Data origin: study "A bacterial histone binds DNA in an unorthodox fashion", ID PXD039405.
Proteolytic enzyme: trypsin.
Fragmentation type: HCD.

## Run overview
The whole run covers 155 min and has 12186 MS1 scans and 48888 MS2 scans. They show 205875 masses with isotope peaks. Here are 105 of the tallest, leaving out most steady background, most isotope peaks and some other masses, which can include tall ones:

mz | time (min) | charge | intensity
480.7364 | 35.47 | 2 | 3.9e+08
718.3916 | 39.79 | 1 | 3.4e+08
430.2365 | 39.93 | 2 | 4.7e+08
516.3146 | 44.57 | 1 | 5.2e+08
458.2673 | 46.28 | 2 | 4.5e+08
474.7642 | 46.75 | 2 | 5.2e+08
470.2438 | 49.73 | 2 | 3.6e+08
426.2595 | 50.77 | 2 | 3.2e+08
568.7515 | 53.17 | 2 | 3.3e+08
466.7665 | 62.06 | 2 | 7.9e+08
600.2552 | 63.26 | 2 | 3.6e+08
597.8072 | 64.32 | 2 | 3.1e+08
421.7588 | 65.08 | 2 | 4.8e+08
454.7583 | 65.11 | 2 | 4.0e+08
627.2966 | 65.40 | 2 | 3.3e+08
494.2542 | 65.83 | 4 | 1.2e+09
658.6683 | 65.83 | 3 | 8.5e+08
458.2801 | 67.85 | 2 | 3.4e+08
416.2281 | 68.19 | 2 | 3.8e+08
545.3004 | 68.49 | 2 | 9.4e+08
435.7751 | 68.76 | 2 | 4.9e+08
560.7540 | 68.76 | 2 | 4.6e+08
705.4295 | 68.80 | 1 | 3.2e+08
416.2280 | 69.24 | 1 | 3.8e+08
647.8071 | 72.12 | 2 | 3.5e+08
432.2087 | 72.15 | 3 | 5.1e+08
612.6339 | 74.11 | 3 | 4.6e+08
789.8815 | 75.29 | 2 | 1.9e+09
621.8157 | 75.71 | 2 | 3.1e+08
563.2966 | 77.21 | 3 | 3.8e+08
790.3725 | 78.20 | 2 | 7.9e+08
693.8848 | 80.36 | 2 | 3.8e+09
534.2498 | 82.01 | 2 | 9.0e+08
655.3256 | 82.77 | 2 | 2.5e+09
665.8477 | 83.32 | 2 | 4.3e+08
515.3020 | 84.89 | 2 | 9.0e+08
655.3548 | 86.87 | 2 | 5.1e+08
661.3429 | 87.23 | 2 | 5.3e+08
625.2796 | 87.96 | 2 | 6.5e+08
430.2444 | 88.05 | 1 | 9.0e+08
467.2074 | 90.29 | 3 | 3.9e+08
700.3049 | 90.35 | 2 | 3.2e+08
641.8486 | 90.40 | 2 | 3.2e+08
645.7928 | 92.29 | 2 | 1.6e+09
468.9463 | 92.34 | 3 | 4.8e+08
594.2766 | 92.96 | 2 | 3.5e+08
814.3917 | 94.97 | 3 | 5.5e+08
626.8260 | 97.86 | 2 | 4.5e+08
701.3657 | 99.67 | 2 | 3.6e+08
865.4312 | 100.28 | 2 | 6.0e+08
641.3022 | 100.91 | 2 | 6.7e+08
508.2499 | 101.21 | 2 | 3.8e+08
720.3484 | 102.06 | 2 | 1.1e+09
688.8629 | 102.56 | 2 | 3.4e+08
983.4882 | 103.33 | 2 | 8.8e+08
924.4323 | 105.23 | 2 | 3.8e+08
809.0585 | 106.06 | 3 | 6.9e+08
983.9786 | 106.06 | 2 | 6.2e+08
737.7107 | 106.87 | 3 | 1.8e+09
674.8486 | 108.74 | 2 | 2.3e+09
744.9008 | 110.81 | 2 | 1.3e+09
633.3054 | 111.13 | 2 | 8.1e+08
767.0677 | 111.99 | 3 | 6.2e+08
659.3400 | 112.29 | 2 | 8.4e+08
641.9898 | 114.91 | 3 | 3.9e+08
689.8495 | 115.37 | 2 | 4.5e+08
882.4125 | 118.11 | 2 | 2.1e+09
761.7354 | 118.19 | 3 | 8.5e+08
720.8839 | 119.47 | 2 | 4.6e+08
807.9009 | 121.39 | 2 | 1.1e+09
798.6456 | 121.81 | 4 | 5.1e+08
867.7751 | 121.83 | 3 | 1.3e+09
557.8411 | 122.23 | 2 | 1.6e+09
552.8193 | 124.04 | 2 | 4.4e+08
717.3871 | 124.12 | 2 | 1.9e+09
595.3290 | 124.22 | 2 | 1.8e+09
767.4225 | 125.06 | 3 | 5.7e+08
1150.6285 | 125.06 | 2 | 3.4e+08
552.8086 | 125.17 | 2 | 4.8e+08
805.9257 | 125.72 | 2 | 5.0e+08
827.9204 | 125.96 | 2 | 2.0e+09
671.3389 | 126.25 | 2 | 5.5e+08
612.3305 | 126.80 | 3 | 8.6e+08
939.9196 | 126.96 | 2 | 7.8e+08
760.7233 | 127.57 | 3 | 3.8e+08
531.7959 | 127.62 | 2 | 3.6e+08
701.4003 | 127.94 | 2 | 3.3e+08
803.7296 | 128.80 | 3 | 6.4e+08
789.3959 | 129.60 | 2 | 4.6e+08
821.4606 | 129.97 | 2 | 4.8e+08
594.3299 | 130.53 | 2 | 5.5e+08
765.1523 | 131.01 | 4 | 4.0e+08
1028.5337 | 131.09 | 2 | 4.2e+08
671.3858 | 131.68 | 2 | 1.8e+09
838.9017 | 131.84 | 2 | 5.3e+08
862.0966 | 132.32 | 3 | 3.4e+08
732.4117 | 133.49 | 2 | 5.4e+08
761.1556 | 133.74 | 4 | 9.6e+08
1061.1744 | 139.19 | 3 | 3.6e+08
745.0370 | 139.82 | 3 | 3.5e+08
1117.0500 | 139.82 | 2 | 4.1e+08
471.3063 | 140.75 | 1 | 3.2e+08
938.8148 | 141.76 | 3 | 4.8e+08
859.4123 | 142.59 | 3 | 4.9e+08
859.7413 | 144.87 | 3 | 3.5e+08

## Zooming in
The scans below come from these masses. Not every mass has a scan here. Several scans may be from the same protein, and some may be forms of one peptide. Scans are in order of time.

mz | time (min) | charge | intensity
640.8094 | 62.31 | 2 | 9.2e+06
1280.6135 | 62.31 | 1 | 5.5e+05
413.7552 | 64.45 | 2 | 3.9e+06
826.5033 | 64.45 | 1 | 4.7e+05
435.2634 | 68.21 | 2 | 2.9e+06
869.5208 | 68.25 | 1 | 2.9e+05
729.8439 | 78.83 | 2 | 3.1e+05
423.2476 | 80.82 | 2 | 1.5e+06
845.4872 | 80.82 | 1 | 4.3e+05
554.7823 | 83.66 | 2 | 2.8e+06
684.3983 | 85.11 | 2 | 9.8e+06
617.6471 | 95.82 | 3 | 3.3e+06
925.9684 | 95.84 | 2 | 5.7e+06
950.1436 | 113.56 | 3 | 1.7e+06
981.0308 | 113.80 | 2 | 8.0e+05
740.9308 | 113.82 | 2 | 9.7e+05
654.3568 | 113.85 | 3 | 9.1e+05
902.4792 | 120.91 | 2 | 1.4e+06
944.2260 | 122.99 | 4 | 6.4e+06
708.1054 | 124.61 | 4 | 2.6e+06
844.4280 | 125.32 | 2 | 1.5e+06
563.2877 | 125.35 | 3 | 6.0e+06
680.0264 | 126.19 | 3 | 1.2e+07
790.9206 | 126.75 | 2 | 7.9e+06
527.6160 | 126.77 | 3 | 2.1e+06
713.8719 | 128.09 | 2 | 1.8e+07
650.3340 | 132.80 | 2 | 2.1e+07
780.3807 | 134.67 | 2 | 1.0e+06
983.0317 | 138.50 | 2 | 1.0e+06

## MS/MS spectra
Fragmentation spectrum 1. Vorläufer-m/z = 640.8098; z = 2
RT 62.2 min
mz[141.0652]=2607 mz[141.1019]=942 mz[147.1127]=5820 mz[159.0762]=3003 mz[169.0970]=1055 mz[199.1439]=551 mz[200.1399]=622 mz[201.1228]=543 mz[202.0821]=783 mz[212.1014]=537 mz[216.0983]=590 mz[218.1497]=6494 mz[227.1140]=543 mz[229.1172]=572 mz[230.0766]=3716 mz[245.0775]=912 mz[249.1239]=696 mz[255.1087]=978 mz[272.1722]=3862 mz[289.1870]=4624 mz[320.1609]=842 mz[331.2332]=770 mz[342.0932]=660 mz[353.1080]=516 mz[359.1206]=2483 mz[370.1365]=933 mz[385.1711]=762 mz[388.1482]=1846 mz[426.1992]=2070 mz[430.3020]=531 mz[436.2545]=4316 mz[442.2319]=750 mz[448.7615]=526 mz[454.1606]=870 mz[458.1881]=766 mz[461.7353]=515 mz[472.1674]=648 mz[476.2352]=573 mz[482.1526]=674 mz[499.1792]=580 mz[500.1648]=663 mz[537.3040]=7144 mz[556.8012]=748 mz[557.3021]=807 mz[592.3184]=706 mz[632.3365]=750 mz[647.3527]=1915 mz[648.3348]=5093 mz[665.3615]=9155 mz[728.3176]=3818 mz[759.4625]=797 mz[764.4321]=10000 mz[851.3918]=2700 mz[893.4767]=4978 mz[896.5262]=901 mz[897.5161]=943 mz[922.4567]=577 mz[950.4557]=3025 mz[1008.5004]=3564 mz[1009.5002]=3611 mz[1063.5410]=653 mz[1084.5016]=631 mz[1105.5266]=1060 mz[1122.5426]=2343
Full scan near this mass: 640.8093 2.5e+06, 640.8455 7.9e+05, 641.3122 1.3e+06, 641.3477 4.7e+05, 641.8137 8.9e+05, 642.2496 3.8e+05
Peptide call: GTNDEVQTFAAK
Confidence: 0.99
Other possibilities: none in contention
Protein: Glutathione peroxidase (bsaA, Q6MLR0)
Assigned peaks:
* 764.43 = y7
* 665.36 = y6
* 537.30 = y5
* 218.15 = y2
* 147.11 = y1
* 648.33 = y6-17
* 893.48 = y8
* 289.19 = y3
* 436.25 = y4
* 230.08 = int. ND
* 1009.50 = y9+i
* 1008.50 = y9
* 159.08 = b2
* 141.07 = b2-18
* 359.12 = int. NDE
* 1122.54 = y10
* 647.35 = y6-18
* 388.15 = b4
* 255.11 = b3-18
* 370.14 = b4-18
* 245.08 = int. DE
* 320.16 = int. TFA
* 202.08 = int. ND-28
* 458.19 = int. NDEV
* 249.12 = int. TF
* 500.16 = b5-17
* 200.14 = y2-18
* 216.10 = int. TN
* 499.18 = b5-18
* 229.12 = int. EV
* 201.12 = y2-17

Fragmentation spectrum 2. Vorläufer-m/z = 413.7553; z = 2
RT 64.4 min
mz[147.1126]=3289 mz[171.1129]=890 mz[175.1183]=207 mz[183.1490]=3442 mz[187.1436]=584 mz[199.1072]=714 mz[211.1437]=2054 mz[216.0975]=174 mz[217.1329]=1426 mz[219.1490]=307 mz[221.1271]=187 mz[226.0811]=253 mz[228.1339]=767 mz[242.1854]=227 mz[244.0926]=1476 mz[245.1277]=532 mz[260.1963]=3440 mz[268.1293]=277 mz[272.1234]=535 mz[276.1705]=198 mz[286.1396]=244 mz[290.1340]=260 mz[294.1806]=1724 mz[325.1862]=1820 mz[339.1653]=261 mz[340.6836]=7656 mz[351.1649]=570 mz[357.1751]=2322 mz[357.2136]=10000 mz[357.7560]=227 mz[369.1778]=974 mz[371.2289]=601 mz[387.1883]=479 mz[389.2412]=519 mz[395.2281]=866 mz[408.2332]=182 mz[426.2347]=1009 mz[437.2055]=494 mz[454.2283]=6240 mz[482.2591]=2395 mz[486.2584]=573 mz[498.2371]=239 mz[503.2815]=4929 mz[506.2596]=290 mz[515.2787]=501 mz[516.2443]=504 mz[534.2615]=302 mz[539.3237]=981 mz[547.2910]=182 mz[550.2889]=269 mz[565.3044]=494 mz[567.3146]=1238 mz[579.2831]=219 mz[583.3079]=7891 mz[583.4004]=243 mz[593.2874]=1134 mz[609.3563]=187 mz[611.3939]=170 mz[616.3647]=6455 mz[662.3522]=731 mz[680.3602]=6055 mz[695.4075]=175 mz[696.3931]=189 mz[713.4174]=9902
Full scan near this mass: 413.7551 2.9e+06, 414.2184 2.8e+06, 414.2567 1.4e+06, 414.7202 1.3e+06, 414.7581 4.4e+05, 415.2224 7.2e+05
Peptide call: IPLNEIK
Confidence: 0.98
Other possibilities: none in contention
Protein: Isoleucine--tRNA ligase (ileS, Q6MKX0) (or a close relative)
Assigned peaks:
* 357.21 = y6^2
* 713.42 = y6
* 616.36 = y5
* 454.23 = int. PLNE
* 503.28 = y4
* 183.15 = a2
* 260.20 = y2
* 147.11 = y1
* 357.18 = int. LNE
* 211.14 = b2
* 325.19 = int. PLN
* 244.09 = int. NE
* 567.31 = b5
* 228.13 = int. LN
* 371.23 = y3-18
* 486.26 = y4-17
* 389.24 = y3
* 550.29 = b5-17
* 339.17 = int. LNE-18
* 226.08 = int. NE-18
* 242.19 = y2-18
* 696.39 = y6-17
* 695.41 = y6-18
* 216.10 = int. NE-28
Likely also present: FPTSTFK (2+, m/z 414.22): b2 245.13, y2 294.18, y3 395.23, y4 482.26, y5 583.31, y6 680.36

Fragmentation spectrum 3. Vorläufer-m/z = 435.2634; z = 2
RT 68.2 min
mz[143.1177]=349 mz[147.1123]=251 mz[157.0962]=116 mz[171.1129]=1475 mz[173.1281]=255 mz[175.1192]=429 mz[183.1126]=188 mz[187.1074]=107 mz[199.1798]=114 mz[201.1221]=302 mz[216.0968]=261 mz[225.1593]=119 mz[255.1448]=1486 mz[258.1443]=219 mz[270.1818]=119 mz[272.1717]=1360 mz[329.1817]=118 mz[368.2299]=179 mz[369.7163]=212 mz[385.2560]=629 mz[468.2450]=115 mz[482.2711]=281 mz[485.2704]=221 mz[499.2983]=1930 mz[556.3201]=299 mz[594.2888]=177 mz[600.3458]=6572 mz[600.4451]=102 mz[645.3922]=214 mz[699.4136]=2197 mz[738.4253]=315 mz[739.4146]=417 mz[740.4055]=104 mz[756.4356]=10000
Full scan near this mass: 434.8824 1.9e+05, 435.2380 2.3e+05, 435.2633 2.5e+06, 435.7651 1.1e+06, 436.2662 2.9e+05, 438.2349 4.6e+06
Peptide call: IGVTNLPR
Confidence: 0.99
Other possibilities: none in contention
Protein: Isoleucine--tRNA ligase (ileS, Q6MKX0)
Assigned peaks:
* 756.44 = y7
* 600.35 = y5
* 699.41 = y6
* 499.30 = y4
* 255.14 = y2-17
* 171.11 = b2
* 272.17 = y2
* 385.26 = y3
* 175.12 = y1
* 739.41 = y7-17
* 143.12 = a2
* 738.43 = y7-18
* 201.12 = int. VT
* 482.27 = y4-17
* 216.10 = int. TN
* 173.13 = int. VT-28
* 485.27 = b5
* 258.14 = int. GVT
* 369.72 = y7-18^2
* 183.11 = int. VT-18
* 368.23 = y3-17
* 270.18 = b3
* 329.18 = int. TNL
* 157.10 = int. GV
* 468.25 = b5-17

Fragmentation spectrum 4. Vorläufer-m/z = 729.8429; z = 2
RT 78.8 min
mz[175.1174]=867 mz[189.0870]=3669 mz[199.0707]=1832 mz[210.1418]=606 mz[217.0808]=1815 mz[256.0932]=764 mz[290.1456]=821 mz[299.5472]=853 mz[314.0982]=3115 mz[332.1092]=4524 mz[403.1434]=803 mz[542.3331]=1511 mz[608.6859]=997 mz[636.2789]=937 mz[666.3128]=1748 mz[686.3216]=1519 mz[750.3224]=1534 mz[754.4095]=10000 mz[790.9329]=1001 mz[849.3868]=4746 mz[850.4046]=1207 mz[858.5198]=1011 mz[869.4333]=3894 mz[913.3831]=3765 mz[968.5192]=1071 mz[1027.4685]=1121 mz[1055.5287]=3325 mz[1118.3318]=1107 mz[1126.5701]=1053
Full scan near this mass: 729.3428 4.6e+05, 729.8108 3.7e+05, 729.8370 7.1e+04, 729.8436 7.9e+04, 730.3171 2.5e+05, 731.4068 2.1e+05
Peptide call: DTDASVDPDGAGPLK as its M+1 isotope
Confidence: 0.99
Other possibilities: none in contention
Protein: Uncharacterized protein (Bd3026, Q6MIW9)
Assigned peaks:
* 754.41 = y8
* 332.11 = b3
* 869.43 = y9
* 189.09 = a2
* 1055.53 = y11
* 314.10 = b3-18
* 199.07 = b2-18
* 217.08 = b2
* 542.33 = y6
* 968.52 = y10
* 1126.57 = y12
* 403.14 = b4

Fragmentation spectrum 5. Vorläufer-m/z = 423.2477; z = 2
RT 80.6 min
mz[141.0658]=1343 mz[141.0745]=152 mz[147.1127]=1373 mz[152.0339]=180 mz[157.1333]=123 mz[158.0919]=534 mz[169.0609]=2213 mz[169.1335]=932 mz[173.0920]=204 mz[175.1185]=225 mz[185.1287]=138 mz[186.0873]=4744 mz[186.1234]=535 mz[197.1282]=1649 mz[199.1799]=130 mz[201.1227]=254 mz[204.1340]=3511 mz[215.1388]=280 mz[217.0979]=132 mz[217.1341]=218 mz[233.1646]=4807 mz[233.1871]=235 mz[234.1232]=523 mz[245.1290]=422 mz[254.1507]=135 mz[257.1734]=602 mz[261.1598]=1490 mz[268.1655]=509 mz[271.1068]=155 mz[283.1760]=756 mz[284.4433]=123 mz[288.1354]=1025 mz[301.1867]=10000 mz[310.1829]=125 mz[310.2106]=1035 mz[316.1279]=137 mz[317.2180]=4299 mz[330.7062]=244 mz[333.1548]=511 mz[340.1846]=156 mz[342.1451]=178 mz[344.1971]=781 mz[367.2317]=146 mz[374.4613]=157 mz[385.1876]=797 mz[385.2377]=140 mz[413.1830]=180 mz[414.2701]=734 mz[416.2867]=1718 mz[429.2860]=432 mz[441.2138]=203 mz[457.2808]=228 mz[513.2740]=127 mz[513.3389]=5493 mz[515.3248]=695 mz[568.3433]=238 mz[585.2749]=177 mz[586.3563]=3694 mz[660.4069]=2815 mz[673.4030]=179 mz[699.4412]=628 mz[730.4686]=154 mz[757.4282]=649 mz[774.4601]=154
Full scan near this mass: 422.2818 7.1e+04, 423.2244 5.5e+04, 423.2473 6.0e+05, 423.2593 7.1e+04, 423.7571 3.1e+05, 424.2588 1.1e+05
Peptide call: ANFPVLGK
Confidence: 0.99
Other possibilities: none in contention
Protein: Isoleucine--tRNA ligase (ileS, Q6MKX0)
Assigned peaks:
* 513.34 = y5
* 186.09 = b2
* 317.22 = y3
* 204.13 = y2
* 660.41 = y6
* 169.06 = b2-17
* 416.29 = y4
* 197.13 = int. PV
* 147.11 = y1
* 310.21 = int. PVL
* 169.13 = int. PV-28
* 344.20 = int. FPV
* 757.43 = y7-17
* 257.17 = y5^2
* 186.12 = y2-18
* 158.09 = a2
* 333.15 = b3
* 245.13 = int. FP
* 330.71 = y6^2
* 457.28 = int. FPVL
* 217.13 = int. FP-28
* 413.18 = b4-17
* 367.23 = int. PVLG
* 316.13 = b3-17
Likely also present: FLATLPGK (2+, m/z 423.76): b2 261.16, y3 301.19, y4 414.27, y6 586.36, y7 699.44

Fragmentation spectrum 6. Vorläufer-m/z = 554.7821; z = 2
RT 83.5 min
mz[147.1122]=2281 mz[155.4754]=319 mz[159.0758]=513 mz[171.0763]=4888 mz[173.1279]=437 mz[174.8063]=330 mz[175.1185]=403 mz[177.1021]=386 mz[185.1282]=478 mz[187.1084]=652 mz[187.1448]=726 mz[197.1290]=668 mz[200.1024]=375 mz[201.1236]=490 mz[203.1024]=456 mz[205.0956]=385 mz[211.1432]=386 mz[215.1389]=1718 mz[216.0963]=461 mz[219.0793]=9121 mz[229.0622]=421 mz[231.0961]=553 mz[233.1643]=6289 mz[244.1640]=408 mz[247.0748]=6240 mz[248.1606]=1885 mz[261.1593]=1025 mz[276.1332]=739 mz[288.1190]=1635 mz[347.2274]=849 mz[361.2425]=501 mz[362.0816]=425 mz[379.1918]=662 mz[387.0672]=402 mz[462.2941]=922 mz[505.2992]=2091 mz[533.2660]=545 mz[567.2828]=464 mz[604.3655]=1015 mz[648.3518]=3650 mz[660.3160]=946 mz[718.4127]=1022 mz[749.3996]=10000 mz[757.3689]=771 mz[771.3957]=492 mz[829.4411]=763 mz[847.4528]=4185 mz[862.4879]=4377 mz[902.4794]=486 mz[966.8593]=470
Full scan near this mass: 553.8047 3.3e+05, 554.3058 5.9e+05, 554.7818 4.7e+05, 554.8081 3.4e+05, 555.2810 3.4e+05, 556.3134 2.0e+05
Peptide call: DMITGETLTK
Confidence: 0.99
Other possibilities: none in contention
Protein: Isoleucine--tRNA ligase (ileS, Q6MKX0)
Assigned peaks:
* 749.40 = y7
* 219.08 = a2
* 247.07 = b2
* 862.49 = y8
* 648.35 = y6
* 147.11 = y1
* 248.16 = y2
* 215.14 = int. IT
* 288.12 = int. TGE
* 462.29 = y4
* 187.14 = int. IT-28
* 197.13 = int. IT-18
* 231.10 = int. ET
* 159.08 = int. TG
* 361.24 = y3
* 203.10 = int. ET-28
* 229.06 = b2-18

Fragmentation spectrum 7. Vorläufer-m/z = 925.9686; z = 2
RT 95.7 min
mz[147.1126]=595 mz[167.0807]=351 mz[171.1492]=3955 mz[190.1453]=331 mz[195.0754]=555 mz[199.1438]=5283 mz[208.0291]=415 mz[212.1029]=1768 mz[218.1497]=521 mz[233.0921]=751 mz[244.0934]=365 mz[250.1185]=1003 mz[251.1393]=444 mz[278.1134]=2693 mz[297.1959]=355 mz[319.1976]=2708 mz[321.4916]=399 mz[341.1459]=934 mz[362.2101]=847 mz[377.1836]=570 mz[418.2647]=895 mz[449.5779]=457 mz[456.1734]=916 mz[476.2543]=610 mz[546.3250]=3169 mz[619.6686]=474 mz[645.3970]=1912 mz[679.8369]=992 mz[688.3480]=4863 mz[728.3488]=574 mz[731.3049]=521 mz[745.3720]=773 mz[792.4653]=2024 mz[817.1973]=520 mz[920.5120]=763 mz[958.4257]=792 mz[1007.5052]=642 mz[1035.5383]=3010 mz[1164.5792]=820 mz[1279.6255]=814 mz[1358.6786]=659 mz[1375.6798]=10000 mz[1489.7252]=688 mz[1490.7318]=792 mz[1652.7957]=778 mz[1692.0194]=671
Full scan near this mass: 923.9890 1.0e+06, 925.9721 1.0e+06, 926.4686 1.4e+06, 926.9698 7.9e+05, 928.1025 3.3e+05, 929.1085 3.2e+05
Peptide call: VVYNPNEDQFVQVTAK
Confidence: 0.99
Other possibilities: none in contention
Protein: Isoleucine--tRNA ligase (ileS, Q6MKX0)
Assigned peaks:
* 1375.68 = y12
* 199.14 = b2
* 688.35 = y12^2
* 171.15 = a2
* 546.33 = y5
* 1035.54 = y9
* 319.20 = y3
* 278.11 = int. YN
* 792.47 = y7
* 645.40 = y6
* 212.10 = int. NP
* 250.12 = int. YN-28
* 679.84 = y12-17^2
* 341.15 = int. PNE
* 456.17 = int. PNED
* 418.26 = y4
* 362.21 = b3
* 1164.58 = y10
* 1490.73 = y13+i
* 1652.80 = y14
* 745.37 = y13^2
* 920.51 = y8
* 1489.73 = y13
* 1358.68 = y12-17
* 476.25 = b4
* 147.11 = y1
* 377.18 = int. VYN
* 218.15 = y2
* 244.09 = int. NE

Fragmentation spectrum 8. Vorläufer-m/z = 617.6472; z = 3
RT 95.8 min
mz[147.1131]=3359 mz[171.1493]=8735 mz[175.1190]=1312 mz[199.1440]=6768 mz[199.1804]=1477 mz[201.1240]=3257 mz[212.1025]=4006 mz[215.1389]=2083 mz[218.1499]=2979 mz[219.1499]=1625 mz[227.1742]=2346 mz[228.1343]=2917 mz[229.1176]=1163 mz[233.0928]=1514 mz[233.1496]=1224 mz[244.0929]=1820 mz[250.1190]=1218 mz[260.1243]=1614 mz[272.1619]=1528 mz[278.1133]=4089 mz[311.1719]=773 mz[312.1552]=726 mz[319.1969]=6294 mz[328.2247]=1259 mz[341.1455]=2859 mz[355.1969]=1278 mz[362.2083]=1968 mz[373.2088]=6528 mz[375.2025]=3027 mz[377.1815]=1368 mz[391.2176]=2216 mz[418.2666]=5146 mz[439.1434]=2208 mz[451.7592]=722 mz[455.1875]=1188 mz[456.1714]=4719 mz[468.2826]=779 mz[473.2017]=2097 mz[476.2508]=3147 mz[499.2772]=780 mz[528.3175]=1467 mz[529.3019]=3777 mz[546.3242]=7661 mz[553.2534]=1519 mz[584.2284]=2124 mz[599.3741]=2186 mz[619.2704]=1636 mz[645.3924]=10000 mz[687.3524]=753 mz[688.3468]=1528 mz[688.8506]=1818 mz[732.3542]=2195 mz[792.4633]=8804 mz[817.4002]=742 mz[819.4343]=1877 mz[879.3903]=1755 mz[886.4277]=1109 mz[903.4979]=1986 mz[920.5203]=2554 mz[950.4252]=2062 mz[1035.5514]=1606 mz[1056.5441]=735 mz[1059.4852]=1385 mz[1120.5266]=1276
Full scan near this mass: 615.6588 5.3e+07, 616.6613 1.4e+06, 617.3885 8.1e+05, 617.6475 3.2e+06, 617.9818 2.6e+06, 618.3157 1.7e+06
Same neutral mass as scan 7, in a different charge state and at about the same time. Shared peaks include that scan's y3, y4, y5, y6, y7, y8, y9 and y12^2.
Peptide call: VVYNPNEDQFVQVTAK
Confidence: 0.99
Other possibilities: none in contention
Protein: Isoleucine--tRNA ligase (ileS, Q6MKX0)
Assigned peaks:
* 645.39 = y6
* 792.46 = y7
* 171.15 = a2
* 546.32 = y5
* 199.14 = b2
* 319.20 = y3
* 418.27 = y4
* 456.17 = int. PNED
* 278.11 = int. YN
* 212.10 = int. NP
* 529.30 = y5-17
* 147.11 = y1
* 201.12 = y2-17
* 476.25 = b4
* 375.20 = int. QFV
* 218.15 = y2
* 228.13 = int. VQ
* 341.15 = int. PNE
* 920.52 = y8
* 584.23 = int. PNEDQ
* 903.50 = y8-17
* 362.21 = b3
* 244.09 = int. NE
* 688.85 = y12^2+i
* 1035.55 = y9
* 272.16 = int. VTA
* 688.35 = y12^2
* 528.32 = y5-18
* 1059.49 = b9
* 377.18 = int. VYN
* 250.12 = int. YN-28
* 455.19 = int. NPNE
* 687.35 = b6
* 451.76 = y8-18^2
Likely also present: IGLAM(+15.99)IEDAER (2+, m/z 617.31): y1 175.12, y5 619.27, y6 732.35, y7 879.39, y8 950.43, y10 1120.53

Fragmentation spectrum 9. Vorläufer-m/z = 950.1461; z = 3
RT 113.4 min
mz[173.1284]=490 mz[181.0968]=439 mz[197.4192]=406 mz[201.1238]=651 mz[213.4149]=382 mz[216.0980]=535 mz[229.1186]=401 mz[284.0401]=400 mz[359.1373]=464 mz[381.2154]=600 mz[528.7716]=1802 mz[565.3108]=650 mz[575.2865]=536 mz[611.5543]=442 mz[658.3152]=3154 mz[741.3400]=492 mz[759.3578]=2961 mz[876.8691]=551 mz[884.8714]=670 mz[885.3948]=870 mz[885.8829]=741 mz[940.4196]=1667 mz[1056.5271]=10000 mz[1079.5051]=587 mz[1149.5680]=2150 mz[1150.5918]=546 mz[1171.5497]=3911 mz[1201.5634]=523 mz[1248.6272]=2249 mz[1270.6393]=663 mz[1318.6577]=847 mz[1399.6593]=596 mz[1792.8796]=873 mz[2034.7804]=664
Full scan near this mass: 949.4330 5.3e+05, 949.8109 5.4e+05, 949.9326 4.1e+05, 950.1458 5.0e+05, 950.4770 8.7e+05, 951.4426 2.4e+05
Peptide call: GDNANLSVHQIVSIEVDPTVTPEQER as its M+1 isotope
Confidence: 0.90
Other possibilities: none in contention
Protein: Isoleucine--tRNA ligase (ileS, Q6MKX0)
Assigned peaks:
* 1056.53 = y9
* 1171.55 = y10
* 658.32 = y5
* 759.36 = y6
* 1248.63 = b12
* 1149.57 = b11
* 528.77 = y9^2
* 1318.66 = b13-17
* 1270.64 = y11
* 201.12 = int. LS
* 1399.66 = y12
* 575.29 = b11^2
* 741.34 = y6-18
* 173.13 = int. LS-28
* 229.12 = int. EV

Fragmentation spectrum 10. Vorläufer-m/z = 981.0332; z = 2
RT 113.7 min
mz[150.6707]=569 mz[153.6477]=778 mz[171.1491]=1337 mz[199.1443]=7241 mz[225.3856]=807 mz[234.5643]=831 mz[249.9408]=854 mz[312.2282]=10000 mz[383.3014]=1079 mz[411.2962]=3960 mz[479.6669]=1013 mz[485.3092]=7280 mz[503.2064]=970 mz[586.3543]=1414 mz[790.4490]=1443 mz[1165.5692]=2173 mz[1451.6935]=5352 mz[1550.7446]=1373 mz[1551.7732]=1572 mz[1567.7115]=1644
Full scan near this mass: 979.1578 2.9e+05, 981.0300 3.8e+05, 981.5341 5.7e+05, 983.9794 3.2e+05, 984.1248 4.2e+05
Peptide call: VVLVVNTASQC(+57.02)GFTPQLK
Confidence: 0.90
Other possibilities: none in contention
Protein: Glutathione peroxidase (bsaA, Q6MLR0)
Assigned peaks:
* 312.23 = b3
* 485.31 = y4
* 199.14 = b2
* 1451.69 = y13
* 411.30 = b4
* 1165.57 = y10
* 790.45 = y7
* 586.35 = y5
* 171.15 = a2
* 383.30 = a4

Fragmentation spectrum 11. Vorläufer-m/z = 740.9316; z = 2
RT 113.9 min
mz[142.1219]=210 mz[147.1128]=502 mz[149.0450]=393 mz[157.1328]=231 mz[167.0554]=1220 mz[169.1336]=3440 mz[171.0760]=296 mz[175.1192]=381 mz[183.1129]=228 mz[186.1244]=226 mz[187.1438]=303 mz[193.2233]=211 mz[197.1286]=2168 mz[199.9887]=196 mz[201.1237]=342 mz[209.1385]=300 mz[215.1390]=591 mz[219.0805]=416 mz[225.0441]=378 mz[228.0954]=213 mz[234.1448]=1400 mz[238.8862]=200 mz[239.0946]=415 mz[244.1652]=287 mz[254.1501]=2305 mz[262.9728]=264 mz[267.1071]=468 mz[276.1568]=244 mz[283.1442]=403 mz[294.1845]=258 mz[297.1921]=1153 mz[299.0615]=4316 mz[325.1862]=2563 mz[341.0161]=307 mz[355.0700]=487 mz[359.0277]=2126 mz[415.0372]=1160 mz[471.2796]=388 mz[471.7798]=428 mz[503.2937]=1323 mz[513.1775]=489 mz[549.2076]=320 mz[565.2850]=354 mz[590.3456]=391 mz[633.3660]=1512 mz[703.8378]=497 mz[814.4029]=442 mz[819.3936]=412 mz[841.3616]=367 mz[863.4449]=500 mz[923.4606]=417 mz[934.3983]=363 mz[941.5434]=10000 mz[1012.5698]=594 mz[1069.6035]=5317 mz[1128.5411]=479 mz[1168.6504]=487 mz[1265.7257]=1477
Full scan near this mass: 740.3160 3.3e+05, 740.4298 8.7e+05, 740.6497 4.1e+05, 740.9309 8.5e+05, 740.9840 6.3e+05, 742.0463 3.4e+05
Peptide call: LTPVGAPELVGSALR as its M+1 isotope
Confidence: 0.99
Other possibilities: none in contention
Protein: Uncharacterized protein (Bd3026, Q6MIW9)
Assigned peaks:
* 941.54 = y9
* 1069.60 = y11
* 325.19 = int. PVGA
* 254.15 = int. PVG
* 197.13 = b2-18
* 633.37 = y13^2
* 1265.73 = y13
* 503.29 = y5
* 1012.57 = y10
* 215.14 = b2
* 471.78 = y9^2+i
* 471.28 = y9^2
* 175.12 = y1
* 187.14 = a2
* 294.18 = b3-18

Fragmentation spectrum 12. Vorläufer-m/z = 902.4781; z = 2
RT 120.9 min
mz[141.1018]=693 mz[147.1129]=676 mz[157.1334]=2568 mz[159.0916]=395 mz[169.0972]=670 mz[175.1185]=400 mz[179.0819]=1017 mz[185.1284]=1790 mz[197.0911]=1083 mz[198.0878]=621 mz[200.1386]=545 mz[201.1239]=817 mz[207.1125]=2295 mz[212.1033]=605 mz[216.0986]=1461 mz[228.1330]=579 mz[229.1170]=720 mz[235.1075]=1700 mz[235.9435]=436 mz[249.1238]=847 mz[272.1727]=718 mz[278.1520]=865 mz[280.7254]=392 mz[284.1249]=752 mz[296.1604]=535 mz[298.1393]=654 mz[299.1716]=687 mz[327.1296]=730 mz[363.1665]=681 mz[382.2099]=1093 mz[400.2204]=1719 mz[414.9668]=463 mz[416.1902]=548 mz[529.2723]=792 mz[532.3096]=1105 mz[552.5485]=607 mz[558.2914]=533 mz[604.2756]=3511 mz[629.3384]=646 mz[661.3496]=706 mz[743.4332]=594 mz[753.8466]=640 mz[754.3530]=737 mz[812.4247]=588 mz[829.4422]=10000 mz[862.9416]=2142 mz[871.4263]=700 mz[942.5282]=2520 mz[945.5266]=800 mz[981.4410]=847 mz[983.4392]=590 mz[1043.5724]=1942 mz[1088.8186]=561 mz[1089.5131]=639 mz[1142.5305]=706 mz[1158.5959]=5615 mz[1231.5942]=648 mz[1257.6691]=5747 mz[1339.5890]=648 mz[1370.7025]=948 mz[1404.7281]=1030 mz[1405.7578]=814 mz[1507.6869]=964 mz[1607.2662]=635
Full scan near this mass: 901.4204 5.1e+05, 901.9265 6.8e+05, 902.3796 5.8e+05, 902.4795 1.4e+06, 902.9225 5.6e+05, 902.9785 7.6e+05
Peptide call: AINTFVDTLPAEASNLK
Confidence: 0.99
Other possibilities: none in contention
Protein: Uncharacterized protein (Bd3026, Q6MIW9)
Assigned peaks:
* 829.44 = y8
* 1257.67 = y12
* 1158.60 = y11
* 157.13 = a2
* 942.53 = y9
* 1043.57 = y10
* 185.13 = b2
* 400.22 = b4
* 216.10 = int. NT
* 532.31 = y5
* 382.21 = b4-18
* 1404.73 = y13
* 249.12 = int. TF
* 529.27 = b5-18
* 661.35 = y6
* 141.10 = int. PA-28
* 299.17 = b3
* 363.17 = int. NTF
* 147.11 = y1
* 169.10 = int. PA
* 298.14 = int. PAE
* 629.34 = y12^2
* 198.09 = int. NT-18
* 228.13 = int. IN
* 200.14 = int. IN-28

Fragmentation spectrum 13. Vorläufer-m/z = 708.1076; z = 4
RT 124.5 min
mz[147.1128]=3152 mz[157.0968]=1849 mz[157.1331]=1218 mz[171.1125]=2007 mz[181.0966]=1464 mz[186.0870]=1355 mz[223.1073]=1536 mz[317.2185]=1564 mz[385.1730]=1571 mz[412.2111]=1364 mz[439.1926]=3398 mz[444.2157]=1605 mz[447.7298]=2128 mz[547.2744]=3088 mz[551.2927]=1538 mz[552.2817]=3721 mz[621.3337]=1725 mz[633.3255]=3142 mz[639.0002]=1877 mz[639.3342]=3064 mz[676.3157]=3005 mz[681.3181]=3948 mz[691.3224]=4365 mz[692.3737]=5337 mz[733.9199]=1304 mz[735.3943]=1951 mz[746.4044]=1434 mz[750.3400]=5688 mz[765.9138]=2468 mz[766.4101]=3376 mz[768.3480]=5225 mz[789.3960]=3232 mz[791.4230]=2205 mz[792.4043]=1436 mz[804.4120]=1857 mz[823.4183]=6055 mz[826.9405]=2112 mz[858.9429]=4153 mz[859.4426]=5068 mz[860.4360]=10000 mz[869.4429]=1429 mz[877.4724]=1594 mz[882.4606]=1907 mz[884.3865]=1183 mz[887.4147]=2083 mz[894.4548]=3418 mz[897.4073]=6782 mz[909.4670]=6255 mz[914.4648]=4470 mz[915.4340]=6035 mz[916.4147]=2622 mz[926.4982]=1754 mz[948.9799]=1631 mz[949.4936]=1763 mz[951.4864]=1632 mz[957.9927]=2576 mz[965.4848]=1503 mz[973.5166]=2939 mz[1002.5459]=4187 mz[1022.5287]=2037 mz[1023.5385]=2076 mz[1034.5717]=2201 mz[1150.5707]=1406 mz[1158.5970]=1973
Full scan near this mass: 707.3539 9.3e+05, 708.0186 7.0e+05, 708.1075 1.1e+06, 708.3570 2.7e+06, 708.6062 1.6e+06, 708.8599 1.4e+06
Peptide call: DSVHLESFPTADLSM(+15.99)LRPELEEAVK
Confidence: 0.99
Other possibilities: none in contention
Protein: Isoleucine--tRNA ligase (ileS, Q6MKX0)
Assigned peaks:
* 897.41 = b8-18
* 909.47 = y16^2
* 823.42 = y14^2
* 915.43 = b8
* 750.34 = b14^2
* 768.35 = b7
* 859.44 = y15^2+i
* 914.46 = y8
* 858.94 = y15^2
* 681.32 = b6
* 552.28 = b5
* 439.19 = b4
* 766.41 = y13^2+i
* 147.11 = y1
* 639.33 = y17^3+i
* 957.99 = y17^2
* 765.91 = y13^2
* 791.42 = y14-64^2
* 826.94 = y15-64^2
* 1022.53 = y18-18^2
* 639.00 = y17^3
* 949.49 = y17-17^2
* 948.98 = y17-18^2
* 877.47 = y16-64^2
* 385.17 = int. PTAD
* 317.22 = y3

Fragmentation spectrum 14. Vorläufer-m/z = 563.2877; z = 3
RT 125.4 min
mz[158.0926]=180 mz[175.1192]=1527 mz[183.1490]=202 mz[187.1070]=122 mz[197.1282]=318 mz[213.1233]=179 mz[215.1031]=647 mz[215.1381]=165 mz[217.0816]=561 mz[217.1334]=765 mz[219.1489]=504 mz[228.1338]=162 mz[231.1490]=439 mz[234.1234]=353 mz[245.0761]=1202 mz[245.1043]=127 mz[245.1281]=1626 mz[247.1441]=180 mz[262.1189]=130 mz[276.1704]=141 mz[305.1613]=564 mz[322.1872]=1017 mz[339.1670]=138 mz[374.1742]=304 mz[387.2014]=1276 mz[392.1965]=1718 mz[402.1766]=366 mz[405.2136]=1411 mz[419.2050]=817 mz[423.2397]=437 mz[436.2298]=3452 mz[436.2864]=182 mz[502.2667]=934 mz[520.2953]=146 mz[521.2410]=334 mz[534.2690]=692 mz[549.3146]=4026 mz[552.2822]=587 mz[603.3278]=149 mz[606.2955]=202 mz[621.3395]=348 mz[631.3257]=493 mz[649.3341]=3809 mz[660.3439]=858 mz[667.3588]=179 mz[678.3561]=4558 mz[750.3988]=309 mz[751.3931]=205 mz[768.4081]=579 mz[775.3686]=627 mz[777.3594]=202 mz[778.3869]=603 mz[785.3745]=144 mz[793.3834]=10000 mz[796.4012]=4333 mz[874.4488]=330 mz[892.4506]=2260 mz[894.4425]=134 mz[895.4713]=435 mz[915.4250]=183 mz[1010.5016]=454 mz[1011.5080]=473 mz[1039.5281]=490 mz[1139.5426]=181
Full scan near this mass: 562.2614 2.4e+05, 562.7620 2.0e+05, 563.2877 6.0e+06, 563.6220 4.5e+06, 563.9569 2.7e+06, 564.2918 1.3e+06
Peptide call: KFEPFFVDELNFR
Confidence: 0.99
Other possibilities: none in contention
Protein: Isoleucine--tRNA ligase (ileS, Q6MKX0)
Assigned peaks:
* 793.38 = y6
* 678.36 = y5
* 796.40 = b6
* 549.31 = y4
* 649.33 = b5
* 436.23 = y3
* 892.45 = y7
* 392.20 = int. PFF
* 245.13 = int. PF
* 175.12 = y1
* 405.21 = b3
* 387.20 = b3-18
* 245.08 = int. DE
* 322.19 = y2
* 502.27 = b4
* 660.34 = y5-18
* 419.21 = y3-17
* 217.13 = int. PF-28
* 215.10 = int. VD
* 775.37 = y6-18
* 778.39 = b6-18
* 768.41 = a6
* 305.16 = y2-17
* 217.08 = int. DE-28
* 219.15 = int. FV-28
* 631.33 = b5-18
* 1039.53 = y8
* 1011.51 = b8+i
* 1010.50 = b8
* 895.47 = b7
* 234.12 = int. NF-28
* 621.34 = a5
* 521.24 = int. FEPF
* 874.45 = y7-18
* 374.17 = int. FEP
* 606.30 = int. PFFVD
* 1139.54 = b9
* 158.09 = y1-17
* 247.14 = int. FV
* 228.13 = int. LN
* 276.17 = b2
* 262.12 = int. NF
* 187.11 = int. VD-28

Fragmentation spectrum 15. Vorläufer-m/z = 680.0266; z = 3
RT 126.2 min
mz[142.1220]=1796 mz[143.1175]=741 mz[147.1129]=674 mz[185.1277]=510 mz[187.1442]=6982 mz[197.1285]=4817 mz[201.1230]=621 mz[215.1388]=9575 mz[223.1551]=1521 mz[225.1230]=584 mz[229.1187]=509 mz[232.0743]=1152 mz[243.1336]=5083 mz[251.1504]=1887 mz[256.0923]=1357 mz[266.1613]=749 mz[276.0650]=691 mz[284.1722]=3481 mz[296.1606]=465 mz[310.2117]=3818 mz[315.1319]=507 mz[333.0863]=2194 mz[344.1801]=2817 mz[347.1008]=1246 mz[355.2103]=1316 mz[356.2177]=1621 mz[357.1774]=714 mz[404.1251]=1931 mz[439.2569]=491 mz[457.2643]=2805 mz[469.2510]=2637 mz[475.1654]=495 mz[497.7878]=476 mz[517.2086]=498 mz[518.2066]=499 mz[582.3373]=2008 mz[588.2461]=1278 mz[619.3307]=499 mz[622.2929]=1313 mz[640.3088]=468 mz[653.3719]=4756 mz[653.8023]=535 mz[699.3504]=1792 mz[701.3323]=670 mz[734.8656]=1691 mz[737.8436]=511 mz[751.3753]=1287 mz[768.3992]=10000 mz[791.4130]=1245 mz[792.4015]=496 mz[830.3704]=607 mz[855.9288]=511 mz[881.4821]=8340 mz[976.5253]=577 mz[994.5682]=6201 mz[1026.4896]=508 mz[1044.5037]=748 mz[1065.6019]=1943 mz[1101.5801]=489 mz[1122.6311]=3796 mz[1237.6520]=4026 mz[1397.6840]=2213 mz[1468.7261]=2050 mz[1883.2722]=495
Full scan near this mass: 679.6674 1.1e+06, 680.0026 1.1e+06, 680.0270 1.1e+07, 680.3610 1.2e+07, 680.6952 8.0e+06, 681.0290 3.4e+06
Peptide call: ITLEIAC(+57.02)DGALLDALNAHK
Confidence: 0.99
Other possibilities: none in contention
Protein: Isoleucine--tRNA ligase (ileS, Q6MKX0)
Assigned peaks:
* 768.40 = y7
* 215.14 = b2
* 881.48 = y8
* 187.14 = a2
* 994.57 = y9
* 243.13 = int. LE
* 197.13 = b2-18
* 653.37 = y6
* 1237.65 = y12
* 310.21 = b3-18
* 1122.63 = y11
* 284.17 = y2
* 344.18 = int. TLE
* 457.26 = b4
* 469.25 = y4
* 1397.68 = y13
* 333.09 = int. C(+57.02)DG
* 1468.73 = y14
* 582.34 = y5
* 1065.60 = y10
* 404.13 = int. AC(+57.02)DG
* 699.35 = y13^2
* 734.87 = y14^2
* 356.22 = int. LEI
* 355.21 = y3
* 751.38 = y7-17
* 347.10 = int. AC(+57.02)D
* 791.41 = y15^2
* 232.07 = int. AC(+57.02)
* 266.16 = y2-18
* 1044.50 = b10
* 357.18 = int. DGAL
* 276.07 = int. C(+57.02)D
* 147.11 = y1
* 201.12 = int. LD-28
* 225.12 = int. LE-18
* 855.93 = y16^2
* 185.13 = int. IA
* 229.12 = int. LD
* 1026.49 = b10-18
* 619.33 = y12^2
* 439.26 = b4-18
* 497.79 = y9^2

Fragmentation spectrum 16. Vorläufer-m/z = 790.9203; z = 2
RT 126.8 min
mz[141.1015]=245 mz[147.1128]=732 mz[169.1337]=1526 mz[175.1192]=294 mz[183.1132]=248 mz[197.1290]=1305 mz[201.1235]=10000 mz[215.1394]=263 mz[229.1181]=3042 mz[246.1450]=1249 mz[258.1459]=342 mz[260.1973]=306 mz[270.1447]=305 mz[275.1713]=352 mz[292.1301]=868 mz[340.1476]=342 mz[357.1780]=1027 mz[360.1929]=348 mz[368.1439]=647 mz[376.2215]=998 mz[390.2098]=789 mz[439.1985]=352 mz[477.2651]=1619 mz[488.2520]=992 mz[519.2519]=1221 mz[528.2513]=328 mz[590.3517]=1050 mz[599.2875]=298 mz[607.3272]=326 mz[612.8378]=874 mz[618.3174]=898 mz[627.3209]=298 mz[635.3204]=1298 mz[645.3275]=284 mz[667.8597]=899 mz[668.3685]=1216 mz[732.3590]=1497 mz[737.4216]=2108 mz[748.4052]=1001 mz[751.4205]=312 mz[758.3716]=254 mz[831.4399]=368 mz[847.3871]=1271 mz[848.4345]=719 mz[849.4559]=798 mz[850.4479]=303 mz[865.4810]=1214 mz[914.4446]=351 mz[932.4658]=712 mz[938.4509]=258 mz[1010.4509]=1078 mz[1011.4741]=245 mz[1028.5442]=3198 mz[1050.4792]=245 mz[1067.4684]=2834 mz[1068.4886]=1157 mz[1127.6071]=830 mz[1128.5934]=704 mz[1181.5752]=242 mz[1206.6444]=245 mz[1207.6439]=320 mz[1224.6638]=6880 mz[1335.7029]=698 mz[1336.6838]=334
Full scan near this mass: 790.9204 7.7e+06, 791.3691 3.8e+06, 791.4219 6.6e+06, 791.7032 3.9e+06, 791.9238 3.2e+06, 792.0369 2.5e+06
Peptide call: DIQPVYQFLTTQK
Confidence: 0.99
Other possibilities: none in contention
Protein: Glutathione peroxidase (bsaA, Q6MLR0)
Assigned peaks:
* 201.12 = a2
* 1224.66 = y10
* 1028.54 = y8
* 229.12 = b2
* 737.42 = y6
* 477.27 = y4
* 169.13 = int. PV-28
* 197.13 = int. PV
* 635.32 = int. PVYQF
* 865.48 = y7
* 590.35 = y5
* 357.18 = b3
* 748.41 = int. PVYQFL
* 376.22 = y3
* 488.25 = int. QPVY
* 667.86 = y11-18^2
* 612.84 = y10^2
* 292.13 = int. YQ
* 1127.61 = y9
* 147.11 = y1
* 1335.70 = y11-17
* 275.17 = y2
* 439.20 = int. YQF
* 360.19 = int. PVY
* 340.15 = b3-17
* 258.15 = y2-17
* 1207.64 = y10-17
* 215.14 = int. LT
* 1206.64 = y10-18

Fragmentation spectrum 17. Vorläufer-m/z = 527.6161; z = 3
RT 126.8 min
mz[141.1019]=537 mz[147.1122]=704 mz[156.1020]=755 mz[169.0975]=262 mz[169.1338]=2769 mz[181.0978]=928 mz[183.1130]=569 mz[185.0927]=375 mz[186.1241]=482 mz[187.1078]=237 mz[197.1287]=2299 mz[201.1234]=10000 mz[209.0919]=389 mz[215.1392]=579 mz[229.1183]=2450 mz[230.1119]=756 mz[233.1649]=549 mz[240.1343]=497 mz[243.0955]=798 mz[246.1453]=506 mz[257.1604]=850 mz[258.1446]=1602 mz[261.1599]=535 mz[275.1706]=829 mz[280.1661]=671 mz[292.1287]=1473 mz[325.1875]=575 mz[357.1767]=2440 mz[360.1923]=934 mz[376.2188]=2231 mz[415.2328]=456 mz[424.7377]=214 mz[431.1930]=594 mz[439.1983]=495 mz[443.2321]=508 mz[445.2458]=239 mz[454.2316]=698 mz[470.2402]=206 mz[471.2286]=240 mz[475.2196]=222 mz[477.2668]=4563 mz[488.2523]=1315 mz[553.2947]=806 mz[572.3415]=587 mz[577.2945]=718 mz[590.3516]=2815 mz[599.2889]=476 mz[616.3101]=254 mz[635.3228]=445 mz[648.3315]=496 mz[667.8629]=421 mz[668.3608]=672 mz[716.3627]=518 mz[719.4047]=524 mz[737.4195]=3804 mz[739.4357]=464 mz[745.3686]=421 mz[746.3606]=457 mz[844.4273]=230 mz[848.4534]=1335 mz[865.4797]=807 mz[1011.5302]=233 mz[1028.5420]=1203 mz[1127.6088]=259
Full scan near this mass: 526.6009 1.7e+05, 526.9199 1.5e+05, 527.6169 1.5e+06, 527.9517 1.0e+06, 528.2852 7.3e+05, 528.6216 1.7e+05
The same neutral mass as scan 16, in a different charge state and at about the same time. Recurring here: that scan's y2, y3, y4, y5, y6, y7, y8 and y9.
Peptide call: DIQPVYQFLTTQK
Confidence: 0.99
Other possibilities: none in contention
Protein: Glutathione peroxidase (bsaA, Q6MLR0)
Assigned peaks:
* 201.12 = a2
* 477.27 = y4
* 737.42 = y6
* 590.35 = y5
* 169.13 = int. PV-28
* 229.12 = b2
* 357.18 = b3
* 197.13 = int. PV
* 376.22 = y3
* 258.14 = y2-17
* 292.13 = int. YQ
* 848.45 = y7-17
* 488.25 = int. QPVY
* 1028.54 = y8
* 360.19 = int. PVY
* 257.16 = y2-18
* 275.17 = y2
* 865.48 = y7
* 553.29 = b5
* 230.11 = int. TQ
* 147.11 = y1
* 454.23 = b4
* 668.36 = y11-18^2+i
* 572.34 = y5-18
* 215.14 = int. LT
* 325.19 = int. QPV
* 233.16 = int. FL-28
* 261.16 = int. FL
* 719.40 = y6-18
* 716.36 = b6
* 439.20 = int. YQF
* 635.32 = int. PVYQF
* 667.86 = y11-18^2
* 1127.61 = y9
* 844.43 = b7

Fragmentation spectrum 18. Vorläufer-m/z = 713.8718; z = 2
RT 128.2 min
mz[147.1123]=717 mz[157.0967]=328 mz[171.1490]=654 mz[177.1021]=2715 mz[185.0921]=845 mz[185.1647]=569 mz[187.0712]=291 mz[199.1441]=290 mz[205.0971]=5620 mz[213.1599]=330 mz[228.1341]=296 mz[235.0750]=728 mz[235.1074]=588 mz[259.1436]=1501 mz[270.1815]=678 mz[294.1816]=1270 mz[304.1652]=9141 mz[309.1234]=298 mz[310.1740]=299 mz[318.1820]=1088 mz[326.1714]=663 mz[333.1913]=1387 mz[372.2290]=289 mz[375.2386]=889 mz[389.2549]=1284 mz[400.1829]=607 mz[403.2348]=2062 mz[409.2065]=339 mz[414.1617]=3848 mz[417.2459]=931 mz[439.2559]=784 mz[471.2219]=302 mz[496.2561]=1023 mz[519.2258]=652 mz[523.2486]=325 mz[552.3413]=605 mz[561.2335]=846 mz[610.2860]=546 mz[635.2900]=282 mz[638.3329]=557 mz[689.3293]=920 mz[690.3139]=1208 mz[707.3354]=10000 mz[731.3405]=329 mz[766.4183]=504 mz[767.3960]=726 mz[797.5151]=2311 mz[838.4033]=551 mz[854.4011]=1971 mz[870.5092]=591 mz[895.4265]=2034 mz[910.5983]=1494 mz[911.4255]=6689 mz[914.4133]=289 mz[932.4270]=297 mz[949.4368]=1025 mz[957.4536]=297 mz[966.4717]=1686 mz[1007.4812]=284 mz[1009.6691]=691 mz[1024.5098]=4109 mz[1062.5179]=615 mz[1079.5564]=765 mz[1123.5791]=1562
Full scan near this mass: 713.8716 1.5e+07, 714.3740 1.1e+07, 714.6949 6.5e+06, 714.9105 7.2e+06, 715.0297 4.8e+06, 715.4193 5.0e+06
Peptide call: GFVVLGFPSNDFK
Confidence: 0.99
Other possibilities: none in contention
Protein: Glutathione peroxidase (bsaA, Q6MLR0)
Assigned peaks:
* 707.34 = y6
* 304.17 = b3
* 911.43 = y8
* 205.10 = b2
* 1024.51 = y9
* 414.16 = int. PSND
* 177.10 = a2
* 403.23 = b4
* 854.40 = y7
* 1123.58 = y10
* 294.18 = y2
* 690.31 = y6-17
* 318.18 = int. LGF
* 689.33 = y6-18
* 375.24 = a4
* 561.23 = int. PSNDF
* 185.09 = int. PS
* 147.11 = y1
* 270.18 = int. VLG
* 171.15 = int. VV-28
* 185.16 = int. VL-28
* 610.29 = y5
* 409.21 = y3
* 213.16 = int. VL
* 157.10 = int. PS-28
* 523.25 = y4
* 199.14 = int. VV
* 1007.48 = y9-17
Likely also present: FSSQGQSLNILAGAEAAYWK (3+, m/z 714.36): b2 235.11, y2 333.19, y3 496.26, y5 638.33, y7 838.40, y8 895.43, b9 949.44, y9 966.47, b10 1062.52, y10 1079.56

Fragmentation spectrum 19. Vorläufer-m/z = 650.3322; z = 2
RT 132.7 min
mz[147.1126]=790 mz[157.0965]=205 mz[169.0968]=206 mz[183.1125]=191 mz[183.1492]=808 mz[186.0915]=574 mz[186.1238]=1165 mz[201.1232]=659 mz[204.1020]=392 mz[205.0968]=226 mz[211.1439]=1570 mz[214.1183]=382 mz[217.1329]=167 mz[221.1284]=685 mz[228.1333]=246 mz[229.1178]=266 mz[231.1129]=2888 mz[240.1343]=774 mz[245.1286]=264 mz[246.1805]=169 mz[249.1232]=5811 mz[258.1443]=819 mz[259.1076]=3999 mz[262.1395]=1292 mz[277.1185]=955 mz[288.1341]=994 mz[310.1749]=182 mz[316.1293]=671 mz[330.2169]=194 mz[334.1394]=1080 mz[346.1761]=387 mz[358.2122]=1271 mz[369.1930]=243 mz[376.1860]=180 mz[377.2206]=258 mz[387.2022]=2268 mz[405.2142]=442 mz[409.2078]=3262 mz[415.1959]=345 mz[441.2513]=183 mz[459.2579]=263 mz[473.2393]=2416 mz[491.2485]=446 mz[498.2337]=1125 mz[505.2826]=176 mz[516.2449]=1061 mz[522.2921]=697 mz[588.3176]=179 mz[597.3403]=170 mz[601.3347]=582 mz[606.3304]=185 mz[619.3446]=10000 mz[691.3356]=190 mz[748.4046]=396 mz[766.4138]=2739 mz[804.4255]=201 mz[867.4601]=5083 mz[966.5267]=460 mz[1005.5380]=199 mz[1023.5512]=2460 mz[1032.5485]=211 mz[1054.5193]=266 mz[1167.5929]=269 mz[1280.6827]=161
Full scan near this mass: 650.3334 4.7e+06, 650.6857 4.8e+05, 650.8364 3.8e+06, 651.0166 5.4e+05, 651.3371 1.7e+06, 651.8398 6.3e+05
Peptide call: EFGVTFPLFDK
Confidence: 0.99
Other possibilities: none in contention
Protein: Glutathione peroxidase (bsaA, Q6MLR0)
Assigned peaks:
* 619.34 = y5
* 249.12 = a2
* 867.46 = y7
* 259.11 = b2-18
* 409.21 = y3
* 766.41 = y6
* 1023.55 = y9
* 473.24 = int. PLFD
* 211.14 = int. PL
* 262.14 = y2
* 358.21 = int. FPL
* 334.14 = b3
* 516.24 = b5-18
* 277.12 = b2
* 258.14 = int. GVT
* 183.15 = int. PL-28
* 147.11 = y1
* 240.13 = int. GVT-18
* 522.29 = y4
* 316.13 = b3-18
* 201.12 = int. VT
* 601.33 = y5-18
* 966.53 = y8
* 405.21 = int. FGVT
* 748.40 = y6-18
* 346.18 = int. TFP
* 415.20 = b4-18
* 245.13 = int. FP
* 459.26 = int. TFPL
* 205.10 = int. FG
* 157.10 = int. GV
* 1005.54 = y9-18
* 183.11 = int. VT-18
* 310.17 = y5^2
* 376.19 = int. LFD
* 505.28 = int. FPLF
* 217.13 = int. FP-28

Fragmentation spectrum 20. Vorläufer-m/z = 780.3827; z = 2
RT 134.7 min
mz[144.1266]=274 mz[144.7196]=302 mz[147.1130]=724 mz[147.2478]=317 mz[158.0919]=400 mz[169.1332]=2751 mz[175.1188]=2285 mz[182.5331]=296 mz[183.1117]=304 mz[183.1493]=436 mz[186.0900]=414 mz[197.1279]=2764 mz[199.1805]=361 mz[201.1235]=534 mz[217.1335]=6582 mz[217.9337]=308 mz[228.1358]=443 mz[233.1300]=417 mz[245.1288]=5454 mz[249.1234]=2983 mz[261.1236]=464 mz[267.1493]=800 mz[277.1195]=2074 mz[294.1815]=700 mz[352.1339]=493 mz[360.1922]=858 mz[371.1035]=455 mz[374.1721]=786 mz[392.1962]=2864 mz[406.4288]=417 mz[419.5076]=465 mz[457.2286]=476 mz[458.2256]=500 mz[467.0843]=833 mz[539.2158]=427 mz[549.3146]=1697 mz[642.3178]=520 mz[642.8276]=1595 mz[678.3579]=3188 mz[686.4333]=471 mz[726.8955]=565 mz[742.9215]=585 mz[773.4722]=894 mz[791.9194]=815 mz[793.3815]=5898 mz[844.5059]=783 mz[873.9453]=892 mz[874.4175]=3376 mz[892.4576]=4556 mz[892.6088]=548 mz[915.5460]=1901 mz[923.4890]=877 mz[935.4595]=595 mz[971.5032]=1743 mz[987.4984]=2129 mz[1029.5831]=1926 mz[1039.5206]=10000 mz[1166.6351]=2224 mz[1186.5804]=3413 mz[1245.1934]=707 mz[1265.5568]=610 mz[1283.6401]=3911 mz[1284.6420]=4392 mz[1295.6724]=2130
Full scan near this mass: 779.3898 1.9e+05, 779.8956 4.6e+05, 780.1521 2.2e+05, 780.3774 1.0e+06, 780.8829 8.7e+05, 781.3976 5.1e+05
Compared with scan 14, this peptide measures about 128.09 Da lighter. The peaks in common include that scan's y1, y4, y5, y6, y7 and y8. Shifted by that mass: that scan's b3 to 277.12 (b2 here), b4 to 374.17 (b3 here).
Peptide call: FEPFFVDELNFR
Confidence: 0.99
Other possibilities: none in contention
Protein: Isoleucine--tRNA ligase (ileS, Q6MKX0)
Assigned peaks:
* 1039.52 = y8
* 217.13 = int. PF-28
* 793.38 = y6
* 245.13 = int. PF
* 892.46 = y7
* 1284.64 = y10+i
* 1283.64 = y10
* 1186.58 = y9
* 678.36 = y5
* 249.12 = a2
* 392.20 = int. PFF
* 175.12 = y1
* 277.12 = b2
* 549.31 = y4
* 374.17 = b3
* 642.32 = y10^2
* 457.23 = int. VDEL
* 228.14 = int. LN
* 158.09 = y1-17

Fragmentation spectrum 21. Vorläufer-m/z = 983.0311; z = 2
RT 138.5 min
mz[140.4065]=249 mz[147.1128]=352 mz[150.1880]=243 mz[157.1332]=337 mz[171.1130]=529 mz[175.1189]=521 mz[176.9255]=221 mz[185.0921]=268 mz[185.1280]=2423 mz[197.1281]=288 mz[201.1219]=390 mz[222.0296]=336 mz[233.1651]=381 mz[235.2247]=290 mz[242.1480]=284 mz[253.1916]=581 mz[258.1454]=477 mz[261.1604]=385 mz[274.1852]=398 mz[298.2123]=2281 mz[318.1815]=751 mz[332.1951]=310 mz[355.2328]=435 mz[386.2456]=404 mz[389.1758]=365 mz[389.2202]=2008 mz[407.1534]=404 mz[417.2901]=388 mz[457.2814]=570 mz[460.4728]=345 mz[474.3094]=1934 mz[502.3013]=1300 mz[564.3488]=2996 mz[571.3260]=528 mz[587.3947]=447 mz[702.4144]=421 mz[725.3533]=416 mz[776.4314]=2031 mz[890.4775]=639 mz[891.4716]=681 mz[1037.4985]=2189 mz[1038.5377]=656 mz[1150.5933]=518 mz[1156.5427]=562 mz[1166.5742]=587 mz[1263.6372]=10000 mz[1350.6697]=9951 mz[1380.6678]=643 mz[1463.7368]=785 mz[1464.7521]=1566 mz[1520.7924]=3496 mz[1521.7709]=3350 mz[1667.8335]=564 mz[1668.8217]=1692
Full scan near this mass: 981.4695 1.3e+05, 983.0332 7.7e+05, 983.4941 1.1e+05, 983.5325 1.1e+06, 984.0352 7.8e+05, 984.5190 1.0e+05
Peptide call: LALFGISPEFNPDLLYR
Confidence: 0.99
Other possibilities: none in contention
Protein: Uncharacterized protein (Bd3026, Q6MIW9)
Assigned peaks:
* 1263.64 = y10
* 1350.67 = y11
* 1520.79 = y13
* 564.35 = y4
* 185.13 = b2
* 298.21 = b3
* 776.43 = y6
* 389.22 = int. ALFG
* 474.31 = a5
* 502.30 = b5
* 1463.74 = y12
* 318.18 = int. LFG
* 890.48 = y7
* 1166.57 = y9
* 1667.83 = y14
* 171.11 = int. GI
* 175.12 = y1
* 258.15 = int. GIS
* 702.41 = b7
* 201.12 = int. IS
* 261.16 = int. LF
* 233.17 = int. LF-28
* 157.13 = a2
* 332.20 = int. ALF
* 185.09 = int. SP

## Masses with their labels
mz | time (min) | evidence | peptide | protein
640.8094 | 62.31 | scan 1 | GTNDEVQTFAAK | bsaA
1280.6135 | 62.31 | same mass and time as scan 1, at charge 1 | GTNDEVQTFAAK | bsaA
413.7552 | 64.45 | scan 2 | IPLNEIK | ileS (or a close relative)
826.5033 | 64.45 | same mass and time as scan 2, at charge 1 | IPLNEIK | ileS (or a close relative)
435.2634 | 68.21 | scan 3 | IGVTNLPR | ileS
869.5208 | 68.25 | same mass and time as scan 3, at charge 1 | IGVTNLPR | ileS
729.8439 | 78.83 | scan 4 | DTDASVDPDGAGPLK as its M+1 isotope | Uncharacterized protein (Q6MIW9)
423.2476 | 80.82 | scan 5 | ANFPVLGK | ileS
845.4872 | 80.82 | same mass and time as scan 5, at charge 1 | ANFPVLGK | ileS
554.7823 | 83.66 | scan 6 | DMITGETLTK | ileS
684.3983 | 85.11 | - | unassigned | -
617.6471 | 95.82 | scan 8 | VVYNPNEDQFVQVTAK | ileS
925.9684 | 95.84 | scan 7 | VVYNPNEDQFVQVTAK | ileS
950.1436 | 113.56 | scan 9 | GDNANLSVHQIVSIEVDPTVTPEQER as its M+1 isotope | ileS
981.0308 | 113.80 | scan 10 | VVLVVNTASQC(+57.02)GFTPQLK | bsaA
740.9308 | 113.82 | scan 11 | LTPVGAPELVGSALR as its M+1 isotope | Uncharacterized protein (Q6MIW9)
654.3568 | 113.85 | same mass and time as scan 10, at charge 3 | VVLVVNTASQC(+57.02)GFTPQLK | bsaA
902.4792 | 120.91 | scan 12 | AINTFVDTLPAEASNLK | Uncharacterized protein (Q6MIW9)
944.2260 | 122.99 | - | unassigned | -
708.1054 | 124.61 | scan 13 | DSVHLESFPTADLSM(+15.99)LRPELEEAVK | ileS
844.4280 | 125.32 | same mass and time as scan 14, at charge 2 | KFEPFFVDELNFR | ileS
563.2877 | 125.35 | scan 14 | KFEPFFVDELNFR | ileS
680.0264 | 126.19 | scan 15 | ITLEIAC(+57.02)DGALLDALNAHK | ileS
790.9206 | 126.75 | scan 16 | DIQPVYQFLTTQK | bsaA
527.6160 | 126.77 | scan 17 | DIQPVYQFLTTQK | bsaA
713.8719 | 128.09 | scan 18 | GFVVLGFPSNDFK | bsaA
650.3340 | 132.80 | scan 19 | EFGVTFPLFDK | bsaA
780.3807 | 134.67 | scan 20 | FEPFFVDELNFR | ileS
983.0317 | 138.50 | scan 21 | LALFGISPEFNPDLLYR | Uncharacterized protein (Q6MIW9)

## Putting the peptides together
- Scans 1, 10, 16, 17, 18 and 19: 5 peptides of Glutathione peroxidase (bsaA, Q6MLR0). These scans cover residues 81-98, 111-123, 127-149 and 156-168 of its 218 residues.
- Scans 2, 3, 5, 6, 7, 8, 9, 13, 14, 15 and 20: 10 peptides of Isoleucine--tRNA ligase (ileS, Q6MKX0). These scans cover residues 789-813, 835-841, 855-867, 869-892, 942-967, 993-1021 and 1049-1056 of its 1056 residues. 1 of the peptides could also come from a close relative.
- Scans 4, 11, 12 and 21: 4 peptides of Uncharacterized protein (Bd3026, Q6MIW9). These scans cover residues 161-177, 865-881, 1377-1391 and 1624-1638 of its 2058 residues.